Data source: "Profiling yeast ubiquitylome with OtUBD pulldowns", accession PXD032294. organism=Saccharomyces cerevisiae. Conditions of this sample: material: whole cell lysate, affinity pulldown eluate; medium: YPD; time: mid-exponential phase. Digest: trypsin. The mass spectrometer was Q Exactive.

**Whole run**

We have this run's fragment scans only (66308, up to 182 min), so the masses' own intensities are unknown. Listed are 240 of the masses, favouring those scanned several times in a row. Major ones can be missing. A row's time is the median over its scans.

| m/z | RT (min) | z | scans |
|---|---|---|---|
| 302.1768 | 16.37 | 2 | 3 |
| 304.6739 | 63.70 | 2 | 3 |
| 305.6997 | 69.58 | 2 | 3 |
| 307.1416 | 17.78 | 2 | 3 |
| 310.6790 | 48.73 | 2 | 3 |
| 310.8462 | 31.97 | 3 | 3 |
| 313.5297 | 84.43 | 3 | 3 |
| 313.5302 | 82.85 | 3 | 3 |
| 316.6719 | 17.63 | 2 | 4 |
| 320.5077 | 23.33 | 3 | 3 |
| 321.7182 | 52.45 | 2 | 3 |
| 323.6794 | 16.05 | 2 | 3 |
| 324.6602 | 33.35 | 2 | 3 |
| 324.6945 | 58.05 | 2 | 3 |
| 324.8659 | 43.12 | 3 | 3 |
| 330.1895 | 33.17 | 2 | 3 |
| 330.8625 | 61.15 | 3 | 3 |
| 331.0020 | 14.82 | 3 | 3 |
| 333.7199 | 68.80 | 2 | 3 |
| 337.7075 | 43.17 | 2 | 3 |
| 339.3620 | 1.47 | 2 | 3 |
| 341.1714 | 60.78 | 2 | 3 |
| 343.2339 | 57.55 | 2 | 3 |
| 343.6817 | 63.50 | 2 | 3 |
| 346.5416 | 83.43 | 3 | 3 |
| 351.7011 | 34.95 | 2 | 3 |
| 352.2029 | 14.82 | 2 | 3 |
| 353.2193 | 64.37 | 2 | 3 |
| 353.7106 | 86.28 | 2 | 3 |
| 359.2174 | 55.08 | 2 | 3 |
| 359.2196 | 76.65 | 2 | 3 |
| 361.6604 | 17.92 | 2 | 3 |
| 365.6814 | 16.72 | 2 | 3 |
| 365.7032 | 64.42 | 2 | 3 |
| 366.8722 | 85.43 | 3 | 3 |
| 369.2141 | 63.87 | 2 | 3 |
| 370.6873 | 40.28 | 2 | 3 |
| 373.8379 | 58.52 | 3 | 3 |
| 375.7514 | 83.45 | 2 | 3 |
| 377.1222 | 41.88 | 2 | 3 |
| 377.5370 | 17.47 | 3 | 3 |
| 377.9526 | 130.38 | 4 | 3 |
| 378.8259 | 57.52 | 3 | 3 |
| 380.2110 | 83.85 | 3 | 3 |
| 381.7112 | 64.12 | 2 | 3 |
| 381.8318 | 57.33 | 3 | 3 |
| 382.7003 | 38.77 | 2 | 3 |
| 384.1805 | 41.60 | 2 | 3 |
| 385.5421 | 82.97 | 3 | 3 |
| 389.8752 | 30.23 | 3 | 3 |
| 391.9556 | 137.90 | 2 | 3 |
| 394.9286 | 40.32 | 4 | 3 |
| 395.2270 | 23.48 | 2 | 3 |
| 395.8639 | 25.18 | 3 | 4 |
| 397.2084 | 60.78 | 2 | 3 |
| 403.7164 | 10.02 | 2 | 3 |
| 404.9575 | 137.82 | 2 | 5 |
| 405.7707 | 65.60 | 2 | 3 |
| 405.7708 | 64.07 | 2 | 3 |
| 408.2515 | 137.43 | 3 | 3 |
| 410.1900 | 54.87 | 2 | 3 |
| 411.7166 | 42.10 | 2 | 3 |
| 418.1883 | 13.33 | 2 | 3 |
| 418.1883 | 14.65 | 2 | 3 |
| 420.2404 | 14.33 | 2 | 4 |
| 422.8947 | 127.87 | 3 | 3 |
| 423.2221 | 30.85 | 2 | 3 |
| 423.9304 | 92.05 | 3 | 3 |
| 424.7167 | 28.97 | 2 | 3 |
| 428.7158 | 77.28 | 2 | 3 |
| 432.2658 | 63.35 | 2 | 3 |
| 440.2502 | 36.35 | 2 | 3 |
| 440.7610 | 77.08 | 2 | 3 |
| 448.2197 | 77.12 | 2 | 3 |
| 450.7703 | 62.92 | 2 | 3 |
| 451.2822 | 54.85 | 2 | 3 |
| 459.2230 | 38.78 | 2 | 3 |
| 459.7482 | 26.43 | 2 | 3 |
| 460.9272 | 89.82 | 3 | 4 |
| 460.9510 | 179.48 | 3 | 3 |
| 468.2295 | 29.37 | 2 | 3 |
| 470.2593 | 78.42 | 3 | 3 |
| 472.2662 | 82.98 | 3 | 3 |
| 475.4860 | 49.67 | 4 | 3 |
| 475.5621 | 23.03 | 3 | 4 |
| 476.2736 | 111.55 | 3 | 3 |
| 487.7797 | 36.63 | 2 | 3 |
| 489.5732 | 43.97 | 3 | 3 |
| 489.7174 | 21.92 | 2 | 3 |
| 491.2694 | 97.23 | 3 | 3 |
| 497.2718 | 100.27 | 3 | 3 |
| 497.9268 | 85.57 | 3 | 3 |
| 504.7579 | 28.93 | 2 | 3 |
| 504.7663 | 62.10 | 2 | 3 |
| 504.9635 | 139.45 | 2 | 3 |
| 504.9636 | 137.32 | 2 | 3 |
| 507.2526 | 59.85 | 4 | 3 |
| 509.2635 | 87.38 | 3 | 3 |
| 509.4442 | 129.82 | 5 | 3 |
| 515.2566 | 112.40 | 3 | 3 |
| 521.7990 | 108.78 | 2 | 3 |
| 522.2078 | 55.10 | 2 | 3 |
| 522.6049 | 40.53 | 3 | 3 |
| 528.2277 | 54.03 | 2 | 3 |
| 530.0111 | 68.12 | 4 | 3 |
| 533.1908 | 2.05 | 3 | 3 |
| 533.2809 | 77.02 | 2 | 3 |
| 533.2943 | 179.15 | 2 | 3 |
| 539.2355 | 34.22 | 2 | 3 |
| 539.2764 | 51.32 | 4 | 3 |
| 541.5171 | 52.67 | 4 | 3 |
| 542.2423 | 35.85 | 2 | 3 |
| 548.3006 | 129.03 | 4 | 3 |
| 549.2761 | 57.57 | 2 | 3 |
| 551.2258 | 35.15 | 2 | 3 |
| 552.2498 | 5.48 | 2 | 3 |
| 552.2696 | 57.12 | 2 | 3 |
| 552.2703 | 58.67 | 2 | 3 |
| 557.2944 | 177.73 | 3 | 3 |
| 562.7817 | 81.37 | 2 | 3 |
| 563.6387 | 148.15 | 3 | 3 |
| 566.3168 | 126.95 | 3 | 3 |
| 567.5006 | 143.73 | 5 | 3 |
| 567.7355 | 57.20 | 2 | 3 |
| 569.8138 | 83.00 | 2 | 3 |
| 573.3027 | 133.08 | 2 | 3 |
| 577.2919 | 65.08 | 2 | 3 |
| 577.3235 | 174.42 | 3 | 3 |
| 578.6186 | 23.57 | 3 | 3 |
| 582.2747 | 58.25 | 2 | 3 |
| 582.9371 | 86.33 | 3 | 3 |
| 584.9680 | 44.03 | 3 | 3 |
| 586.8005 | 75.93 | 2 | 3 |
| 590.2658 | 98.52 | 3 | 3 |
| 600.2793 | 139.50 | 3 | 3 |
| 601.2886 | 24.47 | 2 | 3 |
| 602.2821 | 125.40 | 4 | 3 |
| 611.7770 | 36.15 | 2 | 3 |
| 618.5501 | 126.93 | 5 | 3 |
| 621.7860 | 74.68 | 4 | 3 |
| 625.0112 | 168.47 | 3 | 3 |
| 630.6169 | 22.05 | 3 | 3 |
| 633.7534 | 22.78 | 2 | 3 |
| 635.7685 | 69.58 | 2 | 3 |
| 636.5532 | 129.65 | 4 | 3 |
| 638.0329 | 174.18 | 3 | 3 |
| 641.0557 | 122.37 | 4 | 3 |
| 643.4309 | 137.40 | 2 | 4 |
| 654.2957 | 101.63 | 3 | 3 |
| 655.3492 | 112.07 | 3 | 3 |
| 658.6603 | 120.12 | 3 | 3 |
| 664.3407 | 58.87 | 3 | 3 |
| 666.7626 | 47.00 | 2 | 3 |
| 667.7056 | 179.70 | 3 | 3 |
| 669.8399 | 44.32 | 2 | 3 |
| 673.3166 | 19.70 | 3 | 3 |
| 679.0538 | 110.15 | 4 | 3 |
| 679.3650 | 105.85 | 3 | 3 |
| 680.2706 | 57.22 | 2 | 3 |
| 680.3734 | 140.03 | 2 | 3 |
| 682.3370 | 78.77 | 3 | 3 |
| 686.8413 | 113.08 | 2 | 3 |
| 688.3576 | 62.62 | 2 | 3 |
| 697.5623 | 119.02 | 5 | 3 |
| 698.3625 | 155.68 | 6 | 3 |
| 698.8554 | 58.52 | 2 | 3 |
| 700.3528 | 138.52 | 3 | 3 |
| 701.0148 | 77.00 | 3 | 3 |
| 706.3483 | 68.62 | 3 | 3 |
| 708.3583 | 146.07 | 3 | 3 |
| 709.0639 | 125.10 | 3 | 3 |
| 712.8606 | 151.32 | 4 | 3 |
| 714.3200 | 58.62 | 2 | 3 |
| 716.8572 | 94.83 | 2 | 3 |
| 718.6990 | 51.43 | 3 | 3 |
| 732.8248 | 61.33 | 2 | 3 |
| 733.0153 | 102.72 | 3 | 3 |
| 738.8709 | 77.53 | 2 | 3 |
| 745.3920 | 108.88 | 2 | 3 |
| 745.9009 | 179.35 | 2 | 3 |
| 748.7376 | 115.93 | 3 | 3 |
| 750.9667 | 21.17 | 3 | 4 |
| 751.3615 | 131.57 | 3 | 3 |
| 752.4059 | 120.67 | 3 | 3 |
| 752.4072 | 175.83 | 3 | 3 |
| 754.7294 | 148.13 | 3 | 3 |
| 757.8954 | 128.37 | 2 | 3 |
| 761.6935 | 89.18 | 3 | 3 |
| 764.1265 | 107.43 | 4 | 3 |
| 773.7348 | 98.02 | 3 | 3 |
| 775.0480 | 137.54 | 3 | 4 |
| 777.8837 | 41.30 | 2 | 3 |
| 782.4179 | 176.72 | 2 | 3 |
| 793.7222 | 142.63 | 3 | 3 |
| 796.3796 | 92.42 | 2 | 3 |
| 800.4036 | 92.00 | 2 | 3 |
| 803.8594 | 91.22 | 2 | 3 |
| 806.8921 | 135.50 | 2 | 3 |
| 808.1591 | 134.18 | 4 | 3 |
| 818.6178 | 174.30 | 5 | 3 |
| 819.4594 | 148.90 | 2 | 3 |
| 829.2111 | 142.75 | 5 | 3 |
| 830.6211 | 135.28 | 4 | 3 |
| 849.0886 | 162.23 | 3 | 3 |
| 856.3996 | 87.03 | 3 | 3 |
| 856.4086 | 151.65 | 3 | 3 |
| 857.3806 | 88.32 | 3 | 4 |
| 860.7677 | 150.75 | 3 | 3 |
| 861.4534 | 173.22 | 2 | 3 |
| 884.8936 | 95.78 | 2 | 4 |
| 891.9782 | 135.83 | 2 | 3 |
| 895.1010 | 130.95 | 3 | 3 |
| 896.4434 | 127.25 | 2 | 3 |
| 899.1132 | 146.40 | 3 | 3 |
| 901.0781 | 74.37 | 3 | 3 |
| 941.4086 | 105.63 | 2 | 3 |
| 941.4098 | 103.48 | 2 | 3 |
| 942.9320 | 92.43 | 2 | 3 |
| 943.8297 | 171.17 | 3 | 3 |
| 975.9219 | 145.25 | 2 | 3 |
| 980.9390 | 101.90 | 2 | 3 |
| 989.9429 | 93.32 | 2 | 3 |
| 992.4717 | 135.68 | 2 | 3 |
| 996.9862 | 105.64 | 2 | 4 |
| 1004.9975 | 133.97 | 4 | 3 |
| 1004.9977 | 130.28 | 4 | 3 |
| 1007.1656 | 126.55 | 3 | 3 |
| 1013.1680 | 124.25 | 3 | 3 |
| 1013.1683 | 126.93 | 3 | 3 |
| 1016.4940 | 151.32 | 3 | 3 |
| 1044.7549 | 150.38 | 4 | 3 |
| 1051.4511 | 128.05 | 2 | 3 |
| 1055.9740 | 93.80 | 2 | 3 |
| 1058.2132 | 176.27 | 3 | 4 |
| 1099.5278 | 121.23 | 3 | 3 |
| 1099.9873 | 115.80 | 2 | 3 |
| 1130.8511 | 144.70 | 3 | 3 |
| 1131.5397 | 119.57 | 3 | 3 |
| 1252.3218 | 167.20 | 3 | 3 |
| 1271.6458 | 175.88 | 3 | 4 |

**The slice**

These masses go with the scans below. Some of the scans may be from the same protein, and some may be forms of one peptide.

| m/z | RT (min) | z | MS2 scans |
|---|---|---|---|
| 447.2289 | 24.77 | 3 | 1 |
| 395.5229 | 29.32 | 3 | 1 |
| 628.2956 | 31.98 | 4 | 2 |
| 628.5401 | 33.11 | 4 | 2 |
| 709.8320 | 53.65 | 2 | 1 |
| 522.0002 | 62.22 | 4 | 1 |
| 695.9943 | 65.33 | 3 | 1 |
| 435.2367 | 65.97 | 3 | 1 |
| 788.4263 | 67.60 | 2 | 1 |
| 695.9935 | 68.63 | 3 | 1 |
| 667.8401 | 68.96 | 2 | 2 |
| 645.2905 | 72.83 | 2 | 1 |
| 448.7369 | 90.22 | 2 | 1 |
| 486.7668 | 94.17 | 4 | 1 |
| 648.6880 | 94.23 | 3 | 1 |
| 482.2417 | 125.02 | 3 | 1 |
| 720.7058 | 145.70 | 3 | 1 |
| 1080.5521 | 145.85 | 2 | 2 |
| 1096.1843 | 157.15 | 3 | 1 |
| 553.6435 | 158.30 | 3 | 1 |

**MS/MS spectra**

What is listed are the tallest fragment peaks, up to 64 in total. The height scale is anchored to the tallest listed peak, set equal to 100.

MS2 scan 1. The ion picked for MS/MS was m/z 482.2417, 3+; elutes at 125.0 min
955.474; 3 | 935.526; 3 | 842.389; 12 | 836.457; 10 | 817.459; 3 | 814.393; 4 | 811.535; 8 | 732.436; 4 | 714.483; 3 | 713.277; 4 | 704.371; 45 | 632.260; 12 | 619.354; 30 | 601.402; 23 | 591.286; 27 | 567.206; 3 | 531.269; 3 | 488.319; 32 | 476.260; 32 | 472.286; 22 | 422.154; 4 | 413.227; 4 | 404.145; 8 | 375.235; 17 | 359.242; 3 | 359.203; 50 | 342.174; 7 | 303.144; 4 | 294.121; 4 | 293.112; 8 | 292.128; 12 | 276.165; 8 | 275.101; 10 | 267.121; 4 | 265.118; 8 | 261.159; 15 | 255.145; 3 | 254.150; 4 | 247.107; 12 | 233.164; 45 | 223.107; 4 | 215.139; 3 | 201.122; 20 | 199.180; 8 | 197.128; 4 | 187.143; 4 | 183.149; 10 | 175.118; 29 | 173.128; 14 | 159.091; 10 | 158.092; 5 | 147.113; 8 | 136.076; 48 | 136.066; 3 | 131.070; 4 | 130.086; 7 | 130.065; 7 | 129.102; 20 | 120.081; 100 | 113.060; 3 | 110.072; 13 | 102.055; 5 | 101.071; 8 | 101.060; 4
Leading candidate: EYEYQIFIPSR, probability 99%
Peak labels: 120.081 imm. F, 359.203 y3, 136.076 imm. Y, 233.164 internal IF-CO, 619.354 y5, 175.118 y1, 472.286 y4, 261.159 internal IF, 292.128 internal YQ, 275.101 b2-H2O, 101.071 imm. Q, 293.112 b2, 404.145 b3-H2O, 265.118 a2, 342.174 y3-NH3, 158.092 y1-NH3, 102.055 a1, 732.436 y6, 713.277 b5, 422.154 b3, 567.206 b4-H2O

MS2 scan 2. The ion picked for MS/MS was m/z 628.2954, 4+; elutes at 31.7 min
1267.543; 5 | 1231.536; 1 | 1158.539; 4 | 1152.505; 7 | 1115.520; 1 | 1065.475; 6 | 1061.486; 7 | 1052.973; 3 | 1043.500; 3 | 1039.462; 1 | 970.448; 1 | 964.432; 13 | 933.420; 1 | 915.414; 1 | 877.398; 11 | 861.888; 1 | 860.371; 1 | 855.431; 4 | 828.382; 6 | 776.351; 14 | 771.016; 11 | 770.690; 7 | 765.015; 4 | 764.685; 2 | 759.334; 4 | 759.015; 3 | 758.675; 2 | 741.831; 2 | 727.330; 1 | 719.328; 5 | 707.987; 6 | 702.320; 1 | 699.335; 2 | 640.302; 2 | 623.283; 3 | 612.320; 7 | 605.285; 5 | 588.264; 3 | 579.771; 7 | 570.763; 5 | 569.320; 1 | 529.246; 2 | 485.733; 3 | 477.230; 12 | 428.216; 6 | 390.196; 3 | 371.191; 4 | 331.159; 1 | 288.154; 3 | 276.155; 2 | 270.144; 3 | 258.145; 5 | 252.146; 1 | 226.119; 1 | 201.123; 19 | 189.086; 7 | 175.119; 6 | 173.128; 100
Leading candidate: SLSTPQREESKDSTSTGNQSNEK, probability 99%
Peak labels: 173.128 a2, 201.123 b2, 776.351 y7, 964.432 y9, 477.230 y4, 877.398 y8, 189.086 internal ST, 1152.505 y11, 1061.486 y19^2+, 770.690 y21^3+, 707.987 y19^3+, 1065.475 y10, 605.285 y5, 719.328 y6, 1267.543 y12, 258.145 y2-H2O, 759.334 y7-NH3, 371.191 b4-H2O, 270.144 b3-H2O, 390.196 y3, 288.154 b3, 588.264 y5-NH3, 1052.973 y19-NH3^2+, 276.155 y2, 640.302 internal PQREE, 741.831 y14^2+, 727.330 internal PQREES, 860.371 y8-NH3, 226.119 internal PQ, 331.159 internal SKD, 1115.520 b10

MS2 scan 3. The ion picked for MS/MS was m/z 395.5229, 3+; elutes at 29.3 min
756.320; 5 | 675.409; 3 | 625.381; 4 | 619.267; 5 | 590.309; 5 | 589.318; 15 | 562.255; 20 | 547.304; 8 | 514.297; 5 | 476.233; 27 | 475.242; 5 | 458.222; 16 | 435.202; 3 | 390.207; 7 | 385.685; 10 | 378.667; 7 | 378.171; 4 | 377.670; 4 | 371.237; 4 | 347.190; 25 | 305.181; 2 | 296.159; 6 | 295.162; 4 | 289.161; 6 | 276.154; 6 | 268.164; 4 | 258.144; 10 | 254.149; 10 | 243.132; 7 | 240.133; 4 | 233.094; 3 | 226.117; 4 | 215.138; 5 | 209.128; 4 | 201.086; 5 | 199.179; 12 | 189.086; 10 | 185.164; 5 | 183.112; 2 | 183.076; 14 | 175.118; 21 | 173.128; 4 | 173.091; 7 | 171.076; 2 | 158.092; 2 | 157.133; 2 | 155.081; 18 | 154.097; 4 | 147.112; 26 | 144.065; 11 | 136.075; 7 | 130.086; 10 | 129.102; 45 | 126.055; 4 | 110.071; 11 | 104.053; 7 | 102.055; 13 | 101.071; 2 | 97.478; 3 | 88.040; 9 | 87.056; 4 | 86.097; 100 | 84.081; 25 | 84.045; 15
Leading candidate: DTVLHDNNQ(+0.98)K, probability 70%; alternatively DTVLHDN(+0.98)NQK, probability 15%; alternatively DTVLHDNN(+0.98)QK, probability 10%
Peak labels, taking the likeliest candidate: 86.097 imm. L/I, 129.102 y1-H2O, 476.233 y8-NH3^2+, 147.112 y1, 84.081 imm. K-NH3, 110.071 imm. H, 130.086 y1-NH3, 189.086 a2, 258.144 y2-H2O, 88.040 a1, 378.667 y6^2+, 276.154 y2, 756.320 y6, 619.267 y5, 87.056 imm. N, 435.202 y7^2+

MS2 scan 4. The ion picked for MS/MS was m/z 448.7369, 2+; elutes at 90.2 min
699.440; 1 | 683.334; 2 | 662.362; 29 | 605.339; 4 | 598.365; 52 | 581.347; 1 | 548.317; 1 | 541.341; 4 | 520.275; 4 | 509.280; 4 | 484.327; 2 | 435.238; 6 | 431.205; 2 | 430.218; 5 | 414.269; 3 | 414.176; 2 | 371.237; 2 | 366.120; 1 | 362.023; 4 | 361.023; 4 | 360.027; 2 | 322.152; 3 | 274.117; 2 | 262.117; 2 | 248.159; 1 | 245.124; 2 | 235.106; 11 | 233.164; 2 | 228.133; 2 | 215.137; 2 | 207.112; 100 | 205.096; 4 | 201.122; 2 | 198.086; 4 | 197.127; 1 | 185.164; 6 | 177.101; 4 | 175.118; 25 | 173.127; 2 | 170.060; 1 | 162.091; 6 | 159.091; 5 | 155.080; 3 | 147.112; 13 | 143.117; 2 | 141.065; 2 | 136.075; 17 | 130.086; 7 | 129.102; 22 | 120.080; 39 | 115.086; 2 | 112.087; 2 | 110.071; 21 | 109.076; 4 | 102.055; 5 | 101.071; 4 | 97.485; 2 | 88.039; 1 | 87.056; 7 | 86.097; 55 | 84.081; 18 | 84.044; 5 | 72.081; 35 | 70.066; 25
Leading candidate: unidentified

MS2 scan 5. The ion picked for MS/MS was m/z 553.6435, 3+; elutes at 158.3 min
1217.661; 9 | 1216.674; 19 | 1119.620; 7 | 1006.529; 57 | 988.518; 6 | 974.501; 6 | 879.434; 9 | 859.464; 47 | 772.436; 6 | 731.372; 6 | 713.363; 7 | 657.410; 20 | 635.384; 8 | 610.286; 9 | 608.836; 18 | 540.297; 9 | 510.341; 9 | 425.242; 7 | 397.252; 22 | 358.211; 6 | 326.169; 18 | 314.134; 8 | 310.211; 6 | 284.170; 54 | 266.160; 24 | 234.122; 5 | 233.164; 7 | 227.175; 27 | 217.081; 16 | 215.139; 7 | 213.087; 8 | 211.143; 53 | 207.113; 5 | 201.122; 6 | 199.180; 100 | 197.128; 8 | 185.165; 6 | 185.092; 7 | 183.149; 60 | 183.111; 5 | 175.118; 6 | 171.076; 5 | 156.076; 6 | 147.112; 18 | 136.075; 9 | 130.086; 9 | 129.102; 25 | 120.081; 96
Leading candidate: ILTDPLFSDFLIHK, probability 99%
Peak labels: 199.180 a2, 120.081 imm. F, 183.149 internal PL-CO, 1006.529 y8, 284.170 y2, 211.143 internal PL, 859.464 y7, 227.175 b2, 129.102 y1-H2O, 266.160 y2-H2O, 397.252 y3, 657.410 y5, 1216.674 y10, 147.112 y1, 326.169 internal DPL, 608.836 y10^2+, 217.081 internal TD, 510.341 y4, 130.086 y1-NH3, 540.297 b5, 213.087 internal DP, 197.128 internal LT-H2O, 635.384 b6-H2O, 314.134 internal TDP, 185.092 internal DP-CO, 215.139 internal LT, 425.242 b4-H2O, 1119.620 y9, 772.436 y6, 988.518 y8-H2O, 310.211 b3-H2O, 358.211 internal PLF

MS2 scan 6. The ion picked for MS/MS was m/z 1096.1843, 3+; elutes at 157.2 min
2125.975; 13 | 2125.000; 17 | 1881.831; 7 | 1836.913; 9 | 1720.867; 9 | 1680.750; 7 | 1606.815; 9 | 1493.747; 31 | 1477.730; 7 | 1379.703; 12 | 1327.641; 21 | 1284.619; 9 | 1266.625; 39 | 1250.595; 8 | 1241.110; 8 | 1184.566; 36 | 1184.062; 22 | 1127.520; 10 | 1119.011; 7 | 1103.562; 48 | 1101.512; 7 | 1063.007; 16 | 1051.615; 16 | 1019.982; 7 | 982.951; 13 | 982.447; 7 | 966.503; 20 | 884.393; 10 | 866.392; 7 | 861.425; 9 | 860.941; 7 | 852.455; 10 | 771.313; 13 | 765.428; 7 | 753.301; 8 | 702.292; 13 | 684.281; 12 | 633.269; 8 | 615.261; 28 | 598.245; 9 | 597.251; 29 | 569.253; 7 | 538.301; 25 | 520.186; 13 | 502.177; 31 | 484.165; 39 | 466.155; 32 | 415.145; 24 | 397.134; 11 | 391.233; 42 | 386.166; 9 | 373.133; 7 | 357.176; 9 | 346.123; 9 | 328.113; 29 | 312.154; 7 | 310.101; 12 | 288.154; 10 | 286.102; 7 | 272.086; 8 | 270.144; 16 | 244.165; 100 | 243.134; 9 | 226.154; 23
Leading candidate: ETDSSISSILESSDDNINLYHNSNIFFPK, probability 99%
Peak labels: 244.165 y2, 1103.562 y9, 391.233 y3, 1266.625 y10, 1184.566 y20^2+ isotope, 502.177 b5-H2O, 1493.747 y12, 328.113 b3-H2O, 615.261 b6-H2O, 538.301 y4, 415.145 b4-H2O, 226.154 y2-H2O, 1184.062 y20^2+, 1327.641 y23^2+, 966.503 y8, 2125.000 y18, 1063.007 y18^2+, 270.144 internal SSI-H2O, 520.186 b5, 702.292 b7-H2O, 1379.703 y11, 288.154 internal SSI, 1127.520 y19^2+, 852.455 y7, 1606.815 y13, 243.134 internal LE, 346.123 b3, 1720.867 y14, 633.269 b6, 765.428 y6, 1119.011 y19-NH3^2+, 860.941 y14^2+

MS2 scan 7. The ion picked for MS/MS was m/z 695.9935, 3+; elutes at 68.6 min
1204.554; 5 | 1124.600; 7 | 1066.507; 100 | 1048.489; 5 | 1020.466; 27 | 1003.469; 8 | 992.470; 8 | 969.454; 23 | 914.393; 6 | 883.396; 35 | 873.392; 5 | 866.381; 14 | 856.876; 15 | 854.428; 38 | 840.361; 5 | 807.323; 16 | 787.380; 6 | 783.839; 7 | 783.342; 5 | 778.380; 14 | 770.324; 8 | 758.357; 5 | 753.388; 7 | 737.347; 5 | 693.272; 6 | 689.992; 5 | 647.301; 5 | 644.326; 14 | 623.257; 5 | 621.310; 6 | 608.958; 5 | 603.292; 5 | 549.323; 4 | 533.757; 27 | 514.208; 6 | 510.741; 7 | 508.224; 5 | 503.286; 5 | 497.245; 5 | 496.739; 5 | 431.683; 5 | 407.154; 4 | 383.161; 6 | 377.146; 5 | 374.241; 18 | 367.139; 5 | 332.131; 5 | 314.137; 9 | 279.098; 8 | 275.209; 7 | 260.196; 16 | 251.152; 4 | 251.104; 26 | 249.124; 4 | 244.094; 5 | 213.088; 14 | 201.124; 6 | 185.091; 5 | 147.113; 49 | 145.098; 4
Leading candidate: FN(+0.98)NHQQLHPDTSYENIK, probability 55%; alternatively FNN(+0.98)HQQLHPDTSYENIK, probability 40%
Peak labels, taking the likeliest candidate: 1066.507 y9, 147.113 y1, 854.428 y7, 533.757 y9^2+, 1020.466 b8, 251.104 internal SY, 969.454 y8, 374.241 y3, 260.196 y2, 856.876 b14^2+, 213.088 internal PD, 866.381 b7-NH3, 778.380 y13-NH3^2+, 314.137 internal PDT, 992.470 a8, 770.324 b6, 783.839 b13-NH3^2+, 510.741 b8^2+, 693.272 internal PDTSYE, 514.208 b4, 185.091 internal PD-CO, 1048.489 y9-H2O, 783.342 b13-H2O^2+, 503.286 y4, 377.146 b3, 367.139 internal N(+0.98)NH, 244.094 internal EN, 508.224 internal NHQQ, 689.992 p-H2O^3+, 407.154 internal YEN, 251.152 internal LH

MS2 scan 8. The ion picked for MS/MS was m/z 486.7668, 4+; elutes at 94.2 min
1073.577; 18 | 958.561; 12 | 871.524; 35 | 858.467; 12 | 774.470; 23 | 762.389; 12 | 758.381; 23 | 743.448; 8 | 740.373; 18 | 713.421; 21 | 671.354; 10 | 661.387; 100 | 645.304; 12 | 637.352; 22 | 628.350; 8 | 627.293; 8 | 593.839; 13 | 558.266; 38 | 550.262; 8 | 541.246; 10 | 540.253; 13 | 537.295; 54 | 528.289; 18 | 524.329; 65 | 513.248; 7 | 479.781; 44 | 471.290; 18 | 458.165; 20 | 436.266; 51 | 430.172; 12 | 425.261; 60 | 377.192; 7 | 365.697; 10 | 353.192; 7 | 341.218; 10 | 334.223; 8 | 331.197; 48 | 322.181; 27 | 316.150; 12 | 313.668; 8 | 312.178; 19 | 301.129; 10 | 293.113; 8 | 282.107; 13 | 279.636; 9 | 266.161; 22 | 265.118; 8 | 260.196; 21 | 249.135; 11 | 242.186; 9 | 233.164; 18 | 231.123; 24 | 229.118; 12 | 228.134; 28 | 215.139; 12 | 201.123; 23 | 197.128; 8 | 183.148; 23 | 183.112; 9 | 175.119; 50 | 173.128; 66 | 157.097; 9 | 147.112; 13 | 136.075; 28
Leading candidate: KHYEISIDSPIHVLHR, probability 99%
Peak labels: 661.387 y5, 173.128 internal IS-CO, 524.329 y4, 425.261 y3, 537.295 y9^2+, 436.266 y7^2+, 175.119 y1, 331.197 y5^2+, 479.781 y8^2+, 558.266 b4, 871.524 y7, 136.075 imm. Y, 201.123 internal IS, 774.470 y6, 758.381 b6, 266.161 b2, 637.352 y11^2+, 312.178 y2, 1073.577 y9, 740.373 b6-H2O, 528.289 y9-H2O^2+, 540.253 b4-H2O, 593.839 y10^2+, 430.172 internal HYE, 316.150 internal SID, 229.118 internal ID, 958.561 y8, 249.135 b2-NH3, 301.129 internal HY, 671.354 b5, 279.636 b4^2+, 183.112 internal IS-H2O, 293.113 internal YE, 628.350 y11-H2O^2+, 265.118 internal YE-CO

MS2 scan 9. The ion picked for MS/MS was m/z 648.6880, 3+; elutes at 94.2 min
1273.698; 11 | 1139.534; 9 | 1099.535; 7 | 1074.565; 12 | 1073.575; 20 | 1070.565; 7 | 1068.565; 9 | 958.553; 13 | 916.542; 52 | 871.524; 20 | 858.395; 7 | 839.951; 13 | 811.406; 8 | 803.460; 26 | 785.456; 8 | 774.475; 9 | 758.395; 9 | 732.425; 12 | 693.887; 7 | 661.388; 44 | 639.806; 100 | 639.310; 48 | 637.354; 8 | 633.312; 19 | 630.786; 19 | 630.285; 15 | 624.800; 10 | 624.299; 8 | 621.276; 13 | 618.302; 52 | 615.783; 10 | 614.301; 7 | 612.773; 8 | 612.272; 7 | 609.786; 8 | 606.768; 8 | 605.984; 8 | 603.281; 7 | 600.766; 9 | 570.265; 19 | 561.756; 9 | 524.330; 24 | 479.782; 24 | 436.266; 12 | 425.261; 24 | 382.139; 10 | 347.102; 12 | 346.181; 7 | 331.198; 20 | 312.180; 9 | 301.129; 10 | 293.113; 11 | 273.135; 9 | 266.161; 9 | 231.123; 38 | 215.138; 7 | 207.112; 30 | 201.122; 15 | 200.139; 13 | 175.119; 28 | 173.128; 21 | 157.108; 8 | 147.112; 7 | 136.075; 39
The same neutral mass as scan 8, at another charge and at about the same time. Recurring here: that scan's y5^2+, y6, y7, y7^2+, y8, y8^2+, y9 and y11^2+.
Leading candidate: KHYEISIDSPIHVLHR, probability 99%
Peak labels: 661.388 y5, 136.075 imm. Y, 175.119 y1, 524.330 y4, 479.782 y8^2+, 425.261 y3, 1073.575 y9, 331.198 y5^2+, 871.524 y7, 958.553 y8, 839.951 y14^2+, 436.266 y7^2+, 1273.698 y11, 266.161 b2, 312.180 y2, 774.475 y6, 157.108 y1-H2O, 637.354 y11^2+, 605.984 y15^3+

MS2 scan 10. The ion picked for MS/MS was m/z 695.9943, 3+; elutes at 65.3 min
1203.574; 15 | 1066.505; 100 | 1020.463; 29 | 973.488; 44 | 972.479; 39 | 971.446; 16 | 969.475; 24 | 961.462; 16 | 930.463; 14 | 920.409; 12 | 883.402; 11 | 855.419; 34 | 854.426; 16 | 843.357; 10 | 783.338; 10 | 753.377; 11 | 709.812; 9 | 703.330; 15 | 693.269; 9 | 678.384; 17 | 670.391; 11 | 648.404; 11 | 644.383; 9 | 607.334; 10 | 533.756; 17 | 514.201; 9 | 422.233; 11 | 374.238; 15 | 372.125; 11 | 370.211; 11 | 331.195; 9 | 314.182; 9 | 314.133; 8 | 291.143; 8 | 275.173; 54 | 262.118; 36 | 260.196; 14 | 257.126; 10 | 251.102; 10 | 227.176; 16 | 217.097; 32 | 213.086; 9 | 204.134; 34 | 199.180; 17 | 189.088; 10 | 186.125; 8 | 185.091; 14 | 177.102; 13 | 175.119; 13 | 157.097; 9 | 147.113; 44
Leading candidate: FNN(+0.98)HQQLHPDTSYENIK, probability 90%; alternatively FN(+0.98)NHQQLHPDTSYENIK, probability 10%
Peak labels, taking the likeliest candidate: 1066.505 y9, 147.113 y1, 262.118 b2, 855.419 y14^2+, 1020.463 b8, 533.756 y9^2+, 854.426 y7, 1203.574 y10, 374.238 y3, 260.196 y2, 883.402 b7, 753.377 y6, 370.211 internal QQL, 783.338 b13-H2O^2+, 514.201 b4, 693.269 internal PDTSYE, 314.133 internal PDT

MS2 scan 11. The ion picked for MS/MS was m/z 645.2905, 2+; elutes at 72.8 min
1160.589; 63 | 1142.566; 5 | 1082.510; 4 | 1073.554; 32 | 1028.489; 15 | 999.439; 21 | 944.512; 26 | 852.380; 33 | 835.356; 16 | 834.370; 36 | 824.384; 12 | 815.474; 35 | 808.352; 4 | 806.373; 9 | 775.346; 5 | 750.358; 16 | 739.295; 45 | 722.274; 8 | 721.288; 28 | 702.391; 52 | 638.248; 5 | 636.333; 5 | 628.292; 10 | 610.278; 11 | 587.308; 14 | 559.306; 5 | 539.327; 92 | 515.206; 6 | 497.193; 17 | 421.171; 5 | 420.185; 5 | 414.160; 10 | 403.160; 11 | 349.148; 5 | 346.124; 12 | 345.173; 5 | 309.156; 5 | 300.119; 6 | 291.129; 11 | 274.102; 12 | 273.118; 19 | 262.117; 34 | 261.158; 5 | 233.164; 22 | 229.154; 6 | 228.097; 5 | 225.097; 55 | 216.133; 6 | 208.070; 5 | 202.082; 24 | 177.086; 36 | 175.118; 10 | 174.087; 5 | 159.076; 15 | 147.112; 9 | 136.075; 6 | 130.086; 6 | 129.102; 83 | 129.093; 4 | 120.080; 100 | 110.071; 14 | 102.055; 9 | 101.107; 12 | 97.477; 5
Leading candidate: SHPSDNTIFNSA, probability 99%
Peak labels: 120.080 imm. F, 225.097 b2, 739.295 b7, 177.086 y2, 834.370 b8-H2O, 852.380 b8, 721.288 b7-H2O, 999.439 b9, 273.118 y3-H2O, 835.356 b8-NH3, 159.076 y2-H2O, 110.071 imm. H, 824.384 a8, 274.102 y3-NH3, 291.129 y3, 628.292 internal PSDNTI, 414.160 internal PSDN, 722.274 b7-NH3, 515.206 internal PSDNT, 300.119 internal PSD, 420.185 y4-H2O, 638.248 b6, 421.171 y4-NH3, 349.148 internal FNS

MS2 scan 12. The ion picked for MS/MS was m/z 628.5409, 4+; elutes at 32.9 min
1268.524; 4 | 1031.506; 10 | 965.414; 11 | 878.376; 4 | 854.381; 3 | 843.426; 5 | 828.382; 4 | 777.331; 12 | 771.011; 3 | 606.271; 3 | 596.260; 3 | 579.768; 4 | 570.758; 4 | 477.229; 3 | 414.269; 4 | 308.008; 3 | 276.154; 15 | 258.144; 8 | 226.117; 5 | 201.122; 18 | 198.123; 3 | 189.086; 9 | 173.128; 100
Against scan 2, this peptide measures about 0.98 Da heavier. Recurring here: that scan's b2 and y2. Moved by the same mass: that scan's y5 to 606.271, y7 to 777.331, y8 to 878.376, y9 to 965.414, y12 to 1268.524.
Leading candidate: SLSTPQREESKDSTSTGNQSN(+0.98)EK, probability 65%; alternatively SLSTPQREESKDSTSTGNQ(+0.98)SNEK, probability 15%; alternatively SLSTPQREESKDSTSTGN(+0.98)QSNEK, probability 5%
Peak labels, taking the likeliest candidate: 173.128 a2, 201.122 b2, 276.154 y2, 777.331 y7, 965.414 y9, 189.086 internal ST, 258.144 y2-H2O, 226.117 internal PQ, 878.376 y8, 1268.524 y12, 771.011 y21^3+, 606.271 y5, 198.123 internal PQ-CO

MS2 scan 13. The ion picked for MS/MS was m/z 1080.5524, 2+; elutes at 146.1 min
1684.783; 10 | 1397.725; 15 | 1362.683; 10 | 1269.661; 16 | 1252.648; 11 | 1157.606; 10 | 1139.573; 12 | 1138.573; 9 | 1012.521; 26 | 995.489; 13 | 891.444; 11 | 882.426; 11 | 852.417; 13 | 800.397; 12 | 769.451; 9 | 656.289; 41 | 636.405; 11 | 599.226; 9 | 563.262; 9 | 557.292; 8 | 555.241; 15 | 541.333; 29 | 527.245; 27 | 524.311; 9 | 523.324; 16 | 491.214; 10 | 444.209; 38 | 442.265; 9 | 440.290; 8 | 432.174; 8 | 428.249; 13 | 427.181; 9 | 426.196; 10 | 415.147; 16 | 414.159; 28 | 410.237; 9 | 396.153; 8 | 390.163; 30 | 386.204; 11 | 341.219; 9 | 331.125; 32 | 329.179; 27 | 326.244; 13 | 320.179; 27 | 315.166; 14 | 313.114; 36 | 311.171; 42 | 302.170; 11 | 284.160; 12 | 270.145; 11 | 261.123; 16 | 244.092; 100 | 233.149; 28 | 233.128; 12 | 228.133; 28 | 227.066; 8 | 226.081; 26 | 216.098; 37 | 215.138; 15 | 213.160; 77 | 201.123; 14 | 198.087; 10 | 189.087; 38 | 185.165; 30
Leading candidate: VLINTLDNESGLQSINESTL, probability 99%
Peak labels: 213.160 b2, 311.171 internal INT-H2O, 444.209 internal NTLD, 313.114 internal NES-H2O, 331.125 internal NES, 185.165 a2, 541.333 b5, 233.149 y2, 320.179 y3, 329.179 internal INT, 1012.521 b9, 523.324 b5-H2O, 1269.661 b12, 215.138 y2-H2O, 1397.725 b13, 315.166 internal SIN, 995.489 b9-NH3, 326.244 b3, 1139.573 b11-NH3, 891.444 y8, 302.170 y3-H2O, 1252.648 b12-NH3, 386.204 internal SGLQ, 636.405 b6-H2O, 769.451 b7, 1138.573 b11-H2O, 341.219 internal LIN, 524.311 b5-NH3, 563.262 y5, 442.265 internal LINT, 440.290 b4, 432.174 internal NEST

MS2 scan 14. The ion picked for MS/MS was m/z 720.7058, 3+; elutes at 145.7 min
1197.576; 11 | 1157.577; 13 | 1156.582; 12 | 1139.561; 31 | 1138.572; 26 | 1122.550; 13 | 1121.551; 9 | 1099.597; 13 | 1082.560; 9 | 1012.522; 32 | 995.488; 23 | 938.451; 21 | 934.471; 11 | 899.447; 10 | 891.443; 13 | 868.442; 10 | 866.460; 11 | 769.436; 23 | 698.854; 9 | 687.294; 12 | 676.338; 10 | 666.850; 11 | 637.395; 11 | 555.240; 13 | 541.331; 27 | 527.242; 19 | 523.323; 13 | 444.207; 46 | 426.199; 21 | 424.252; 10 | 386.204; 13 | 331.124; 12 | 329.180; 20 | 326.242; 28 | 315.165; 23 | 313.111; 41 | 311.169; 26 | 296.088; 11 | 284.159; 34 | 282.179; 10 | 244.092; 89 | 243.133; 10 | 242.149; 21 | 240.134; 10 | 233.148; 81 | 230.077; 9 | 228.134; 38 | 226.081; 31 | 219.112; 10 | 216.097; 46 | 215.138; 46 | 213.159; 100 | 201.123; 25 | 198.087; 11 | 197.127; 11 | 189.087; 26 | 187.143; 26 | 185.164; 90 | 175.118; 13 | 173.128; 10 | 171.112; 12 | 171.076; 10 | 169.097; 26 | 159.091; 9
Same neutral mass as scan 13, at another charge and at about the same time. Shared peaks include that scan's b2, b3, b5, b7, b9, y2 and y8.
Leading candidate: VLINTLDNESGLQSINESTL, probability 90%
Peak labels: 213.159 b2, 185.164 a2, 233.148 y2, 444.207 internal NTLD, 215.138 y2-H2O, 313.111 internal NES-H2O, 1012.522 b9, 1139.561 b11-NH3, 326.242 b3, 541.331 b5, 311.169 internal INT-H2O, 1138.572 b11-H2O, 995.488 b9-NH3, 315.165 internal SIN, 769.436 b7, 329.180 internal INT, 1157.577 b11 isotope, 523.323 b5-H2O, 891.443 y8, 386.204 internal SGLQ, 1156.582 b11, 331.124 internal NES, 637.395 b6-NH3, 866.460 b8-NH3, 676.338 y6

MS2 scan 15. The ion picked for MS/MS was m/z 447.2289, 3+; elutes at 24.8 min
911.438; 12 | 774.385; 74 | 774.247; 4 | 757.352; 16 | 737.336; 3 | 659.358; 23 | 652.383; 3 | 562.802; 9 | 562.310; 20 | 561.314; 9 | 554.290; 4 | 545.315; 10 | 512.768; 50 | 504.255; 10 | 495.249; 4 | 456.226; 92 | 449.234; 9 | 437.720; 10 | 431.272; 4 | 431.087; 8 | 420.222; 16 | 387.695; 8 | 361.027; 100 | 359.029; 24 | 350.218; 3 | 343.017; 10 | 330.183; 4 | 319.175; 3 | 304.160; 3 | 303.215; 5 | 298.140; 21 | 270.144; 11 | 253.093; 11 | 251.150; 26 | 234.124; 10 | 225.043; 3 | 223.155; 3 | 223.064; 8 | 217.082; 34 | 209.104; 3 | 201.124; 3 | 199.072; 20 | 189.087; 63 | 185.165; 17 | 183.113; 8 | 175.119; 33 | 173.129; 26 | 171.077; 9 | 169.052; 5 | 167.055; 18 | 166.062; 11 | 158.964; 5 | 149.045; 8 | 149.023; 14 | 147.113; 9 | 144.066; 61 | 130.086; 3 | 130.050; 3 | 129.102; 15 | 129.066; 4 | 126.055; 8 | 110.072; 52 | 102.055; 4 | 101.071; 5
Leading candidate: DTVLHDNNQKR, probability 99%
Peak labels: 456.226 y7^2+, 774.385 y6, 189.087 a2, 110.072 imm. H, 512.768 y8^2+, 217.082 b2, 175.119 y1, 251.150 internal LH, 173.129 internal TV-CO, 659.358 y5, 298.140 b3-H2O, 199.072 b2-H2O, 757.352 y6-NH3, 911.438 y7, 253.093 internal HD, 504.255 y8-NH3^2+, 545.315 y4, 183.113 internal TV-H2O, 387.695 y6^2+, 303.215 y2, 101.071 imm. Q, 330.183 y5^2+, 431.272 y3, 201.124 internal TV, 223.155 internal LH-CO, 350.218 internal VLH

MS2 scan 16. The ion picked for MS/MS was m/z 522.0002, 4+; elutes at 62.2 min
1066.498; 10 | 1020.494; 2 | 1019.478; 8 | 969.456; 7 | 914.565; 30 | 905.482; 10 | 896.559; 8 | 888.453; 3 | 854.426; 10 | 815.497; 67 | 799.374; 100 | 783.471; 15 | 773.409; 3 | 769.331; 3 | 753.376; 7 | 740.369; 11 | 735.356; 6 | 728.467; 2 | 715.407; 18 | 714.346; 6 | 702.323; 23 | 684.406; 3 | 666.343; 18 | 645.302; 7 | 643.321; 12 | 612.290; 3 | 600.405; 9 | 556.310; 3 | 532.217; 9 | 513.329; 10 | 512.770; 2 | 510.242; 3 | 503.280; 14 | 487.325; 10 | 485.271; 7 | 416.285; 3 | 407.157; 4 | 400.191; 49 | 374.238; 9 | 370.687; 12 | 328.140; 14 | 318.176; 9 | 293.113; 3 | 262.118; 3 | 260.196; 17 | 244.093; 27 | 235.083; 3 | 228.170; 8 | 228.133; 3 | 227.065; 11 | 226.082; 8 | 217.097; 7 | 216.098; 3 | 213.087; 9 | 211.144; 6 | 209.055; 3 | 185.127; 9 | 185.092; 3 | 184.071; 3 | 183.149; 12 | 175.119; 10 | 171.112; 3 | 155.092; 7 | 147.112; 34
Against scan 10, the neutral mass is about 0.99 Da lighter. Shared peaks include that scan's b2, y1, y2, y3, y6, y7 and y9. Moved by the same mass: that scan's b8 to 1019.478.
Leading candidate: FNNHQQLHPDTSYENIK, probability 99%
Peak labels: 147.112 y1, 666.343 y5, 260.196 y2, 503.280 y4, 854.426 y7, 1066.498 y9, 374.238 y3, 1019.478 b8, 485.271 y4-H2O, 969.456 y8, 753.376 y6, 714.346 y12-NH3^2+, 407.157 internal YEN, 769.331 b6, 262.118 b2, 510.242 b8^2+

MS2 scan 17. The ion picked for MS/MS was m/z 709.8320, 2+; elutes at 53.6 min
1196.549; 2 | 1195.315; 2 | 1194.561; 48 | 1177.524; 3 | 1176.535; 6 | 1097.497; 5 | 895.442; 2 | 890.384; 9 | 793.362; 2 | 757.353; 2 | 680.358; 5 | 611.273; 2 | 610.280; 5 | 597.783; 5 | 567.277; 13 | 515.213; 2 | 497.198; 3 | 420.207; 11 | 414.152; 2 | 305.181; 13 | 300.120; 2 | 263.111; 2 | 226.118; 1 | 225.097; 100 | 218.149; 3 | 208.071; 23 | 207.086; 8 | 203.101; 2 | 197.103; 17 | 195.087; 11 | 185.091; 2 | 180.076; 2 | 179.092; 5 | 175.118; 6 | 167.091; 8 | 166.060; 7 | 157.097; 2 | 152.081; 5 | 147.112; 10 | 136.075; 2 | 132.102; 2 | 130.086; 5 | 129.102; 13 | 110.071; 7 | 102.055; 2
Leading candidate: SHPSDNTIFN(+0.98)SAK, probability 99%
Peak labels: 225.097 b2, 1194.561 y11, 197.103 a2, 567.277 y5, 305.181 y3, 129.102 y1-H2O, 420.207 y4, 147.112 y1, 207.086 b2-H2O, 110.071 imm. H, 130.086 y1-NH3, 680.358 y6, 1097.497 y10, 597.783 y11^2+, 218.149 y2, 1177.524 y11-NH3, 185.091 internal PS, 895.442 y8, 157.097 internal PS-CO, 300.120 internal PSD

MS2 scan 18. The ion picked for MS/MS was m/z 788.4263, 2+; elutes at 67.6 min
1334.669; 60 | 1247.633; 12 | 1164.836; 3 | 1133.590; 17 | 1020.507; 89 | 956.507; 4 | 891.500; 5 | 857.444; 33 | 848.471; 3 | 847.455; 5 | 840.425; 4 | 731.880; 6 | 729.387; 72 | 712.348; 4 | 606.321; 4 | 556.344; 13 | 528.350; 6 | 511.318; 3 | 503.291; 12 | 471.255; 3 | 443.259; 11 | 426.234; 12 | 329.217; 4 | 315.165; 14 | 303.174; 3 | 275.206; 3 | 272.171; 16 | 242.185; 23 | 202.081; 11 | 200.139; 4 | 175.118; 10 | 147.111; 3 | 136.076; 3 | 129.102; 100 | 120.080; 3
Leading candidate: LKSNIYQPESLQR, probability 99%
Peak labels: 1020.507 y8, 729.387 y6, 1334.669 y11, 857.444 y7, 242.185 b2, 1133.590 y9, 315.165 internal SNI, 556.344 b5, 1247.633 y10, 426.234 b4-NH3, 503.291 y4, 202.081 internal SN, 443.259 b4, 175.118 y1, 731.880 y12^2+, 528.350 a5, 329.217 b3, 840.425 y7-NH3, 136.076 imm. Y, 303.174 y2

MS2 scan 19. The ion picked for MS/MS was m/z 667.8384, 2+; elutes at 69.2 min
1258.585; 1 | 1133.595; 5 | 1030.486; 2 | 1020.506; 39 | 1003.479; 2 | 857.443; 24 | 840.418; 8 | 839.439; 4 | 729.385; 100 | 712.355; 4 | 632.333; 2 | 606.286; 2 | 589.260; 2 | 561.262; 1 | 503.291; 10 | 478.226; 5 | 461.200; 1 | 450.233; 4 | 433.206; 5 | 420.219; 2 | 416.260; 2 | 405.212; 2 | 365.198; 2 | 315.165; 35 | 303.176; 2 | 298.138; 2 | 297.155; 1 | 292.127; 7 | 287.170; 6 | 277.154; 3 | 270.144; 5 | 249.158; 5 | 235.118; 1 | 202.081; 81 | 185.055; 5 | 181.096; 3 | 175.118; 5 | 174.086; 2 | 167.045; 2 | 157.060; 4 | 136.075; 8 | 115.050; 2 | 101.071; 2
Compared with scan 18, this peptide measures about 241.18 Da lighter. Shared peaks include that scan's y1, y2, y4, y6, y7, y8 and y9. Moved by the same mass: scan 18's b4 to 202.081 (b2 here), b5 to 315.165 (b3 here).
Leading candidate: SNIYQPESLQR, probability 99%
Peak labels: 729.385 y6, 202.081 b2, 1020.506 y8, 315.165 b3, 857.443 y7, 503.291 y4, 840.418 y7-NH3, 136.075 imm. Y, 292.127 internal YQ, 287.170 a3, 175.118 y1, 185.055 b2-NH3, 1133.595 y9, 478.226 b4, 249.158 internal IY-CO, 839.439 y7-H2O, 712.355 y6-NH3, 450.233 a4, 277.154 internal IY, 174.086 a2, 303.176 y2, 365.198 y6^2+, 405.212 internal IYQ, 606.286 b5, 420.219 y7-H2O^2+, 298.138 b3-NH3, 416.260 y3, 632.333 y5, 101.071 imm. Q, 1003.479 y8-NH3, 589.260 b5-NH3, 297.155 b3-H2O, 461.200 b4-NH3

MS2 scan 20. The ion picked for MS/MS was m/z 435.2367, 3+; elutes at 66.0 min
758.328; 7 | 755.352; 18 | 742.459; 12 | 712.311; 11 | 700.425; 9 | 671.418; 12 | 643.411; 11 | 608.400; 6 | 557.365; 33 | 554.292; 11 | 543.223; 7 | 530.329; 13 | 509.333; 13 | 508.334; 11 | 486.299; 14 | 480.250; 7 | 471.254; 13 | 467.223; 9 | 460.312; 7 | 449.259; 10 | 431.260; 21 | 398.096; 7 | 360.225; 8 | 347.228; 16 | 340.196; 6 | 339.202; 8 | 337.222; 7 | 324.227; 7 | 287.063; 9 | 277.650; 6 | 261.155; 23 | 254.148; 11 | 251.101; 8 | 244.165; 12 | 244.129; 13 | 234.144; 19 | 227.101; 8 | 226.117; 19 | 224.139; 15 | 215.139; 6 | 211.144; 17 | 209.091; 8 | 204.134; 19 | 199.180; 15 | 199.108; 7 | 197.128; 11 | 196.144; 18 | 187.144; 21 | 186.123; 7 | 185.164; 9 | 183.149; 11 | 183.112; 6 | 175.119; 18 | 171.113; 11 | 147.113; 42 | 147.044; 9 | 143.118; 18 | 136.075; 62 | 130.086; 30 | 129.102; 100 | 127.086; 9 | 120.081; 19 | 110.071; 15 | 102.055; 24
Leading candidate: DKLNM(+15.99)EPLLSK, probability 99%
Peak labels: 129.102 y1-H2O, 147.113 y1, 557.365 y5, 130.086 y1-NH3, 102.055 imm. E, 234.144 y2, 226.117 b2-H2O, 347.228 y3, 244.129 b2, 471.254 b4, 554.292 b5-CH4SO, 227.101 b2-NH3, 339.202 b3-H2O, 460.312 y4, 324.227 internal PLL

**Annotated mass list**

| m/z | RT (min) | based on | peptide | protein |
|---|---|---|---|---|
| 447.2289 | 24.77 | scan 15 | DTVLHDNNQKR | ALY2 |
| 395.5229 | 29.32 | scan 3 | DTVLHDNNQ(+0.98)K (site uncertain) | ALY2 |
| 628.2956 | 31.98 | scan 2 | SLSTPQREESKDSTSTGNQSNEK | ALY2 |
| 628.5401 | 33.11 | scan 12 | SLSTPQREESKDSTSTGNQSN(+0.98)EK (site uncertain) | ALY2 |
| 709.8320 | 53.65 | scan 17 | SHPSDNTIFN(+0.98)SAK | ALY2 |
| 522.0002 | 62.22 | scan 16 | FNNHQQLHPDTSYENIK | ALY2 |
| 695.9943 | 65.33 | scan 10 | FNN(+0.98)HQQLHPDTSYENIK (site uncertain) | ALY2 |
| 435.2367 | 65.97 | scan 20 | DKLNM(+15.99)EPLLSK | ALY2 |
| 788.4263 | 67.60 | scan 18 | LKSNIYQPESLQR | ALY2 |
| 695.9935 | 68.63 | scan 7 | FN(+0.98)NHQQLHPDTSYENIK (site uncertain) | ALY2 |
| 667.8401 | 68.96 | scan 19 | SNIYQPESLQR | ALY2 |
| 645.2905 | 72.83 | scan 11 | SHPSDNTIFNSA | ALY2 |
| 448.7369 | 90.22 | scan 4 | unknown | - |
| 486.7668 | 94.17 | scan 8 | KHYEISIDSPIHVLHR | ALY2 |
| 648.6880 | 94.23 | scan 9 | KHYEISIDSPIHVLHR | ALY2 |
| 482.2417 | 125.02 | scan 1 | EYEYQIFIPSR | ALY2 |
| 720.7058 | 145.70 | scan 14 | VLINTLDNESGLQSINESTL | ALY2 |
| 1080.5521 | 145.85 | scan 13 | VLINTLDNESGLQSINESTL | ALY2 |
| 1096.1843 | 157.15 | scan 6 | ETDSSISSILESSDDNINLYHNSNIFFPK | ALY2 |
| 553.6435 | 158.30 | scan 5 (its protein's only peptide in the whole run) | ILTDPLFSDFLIHK | FMP30 (rests on one peptide) |

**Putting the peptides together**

- Scans 1, 2, 3, 6, 7, 8, 9, 10, 11, 12, 13, 14, 15, 16, 17, 18, 19 and 20: 13 peptides of Arrestin-related trafficking adapter 3 (ALY2, P47029). These scans cover residues 465-492, 512-527, 549-577, 617-642, 705-715, 774-796, 902-912 and 1027-1046 of its 1046 residues.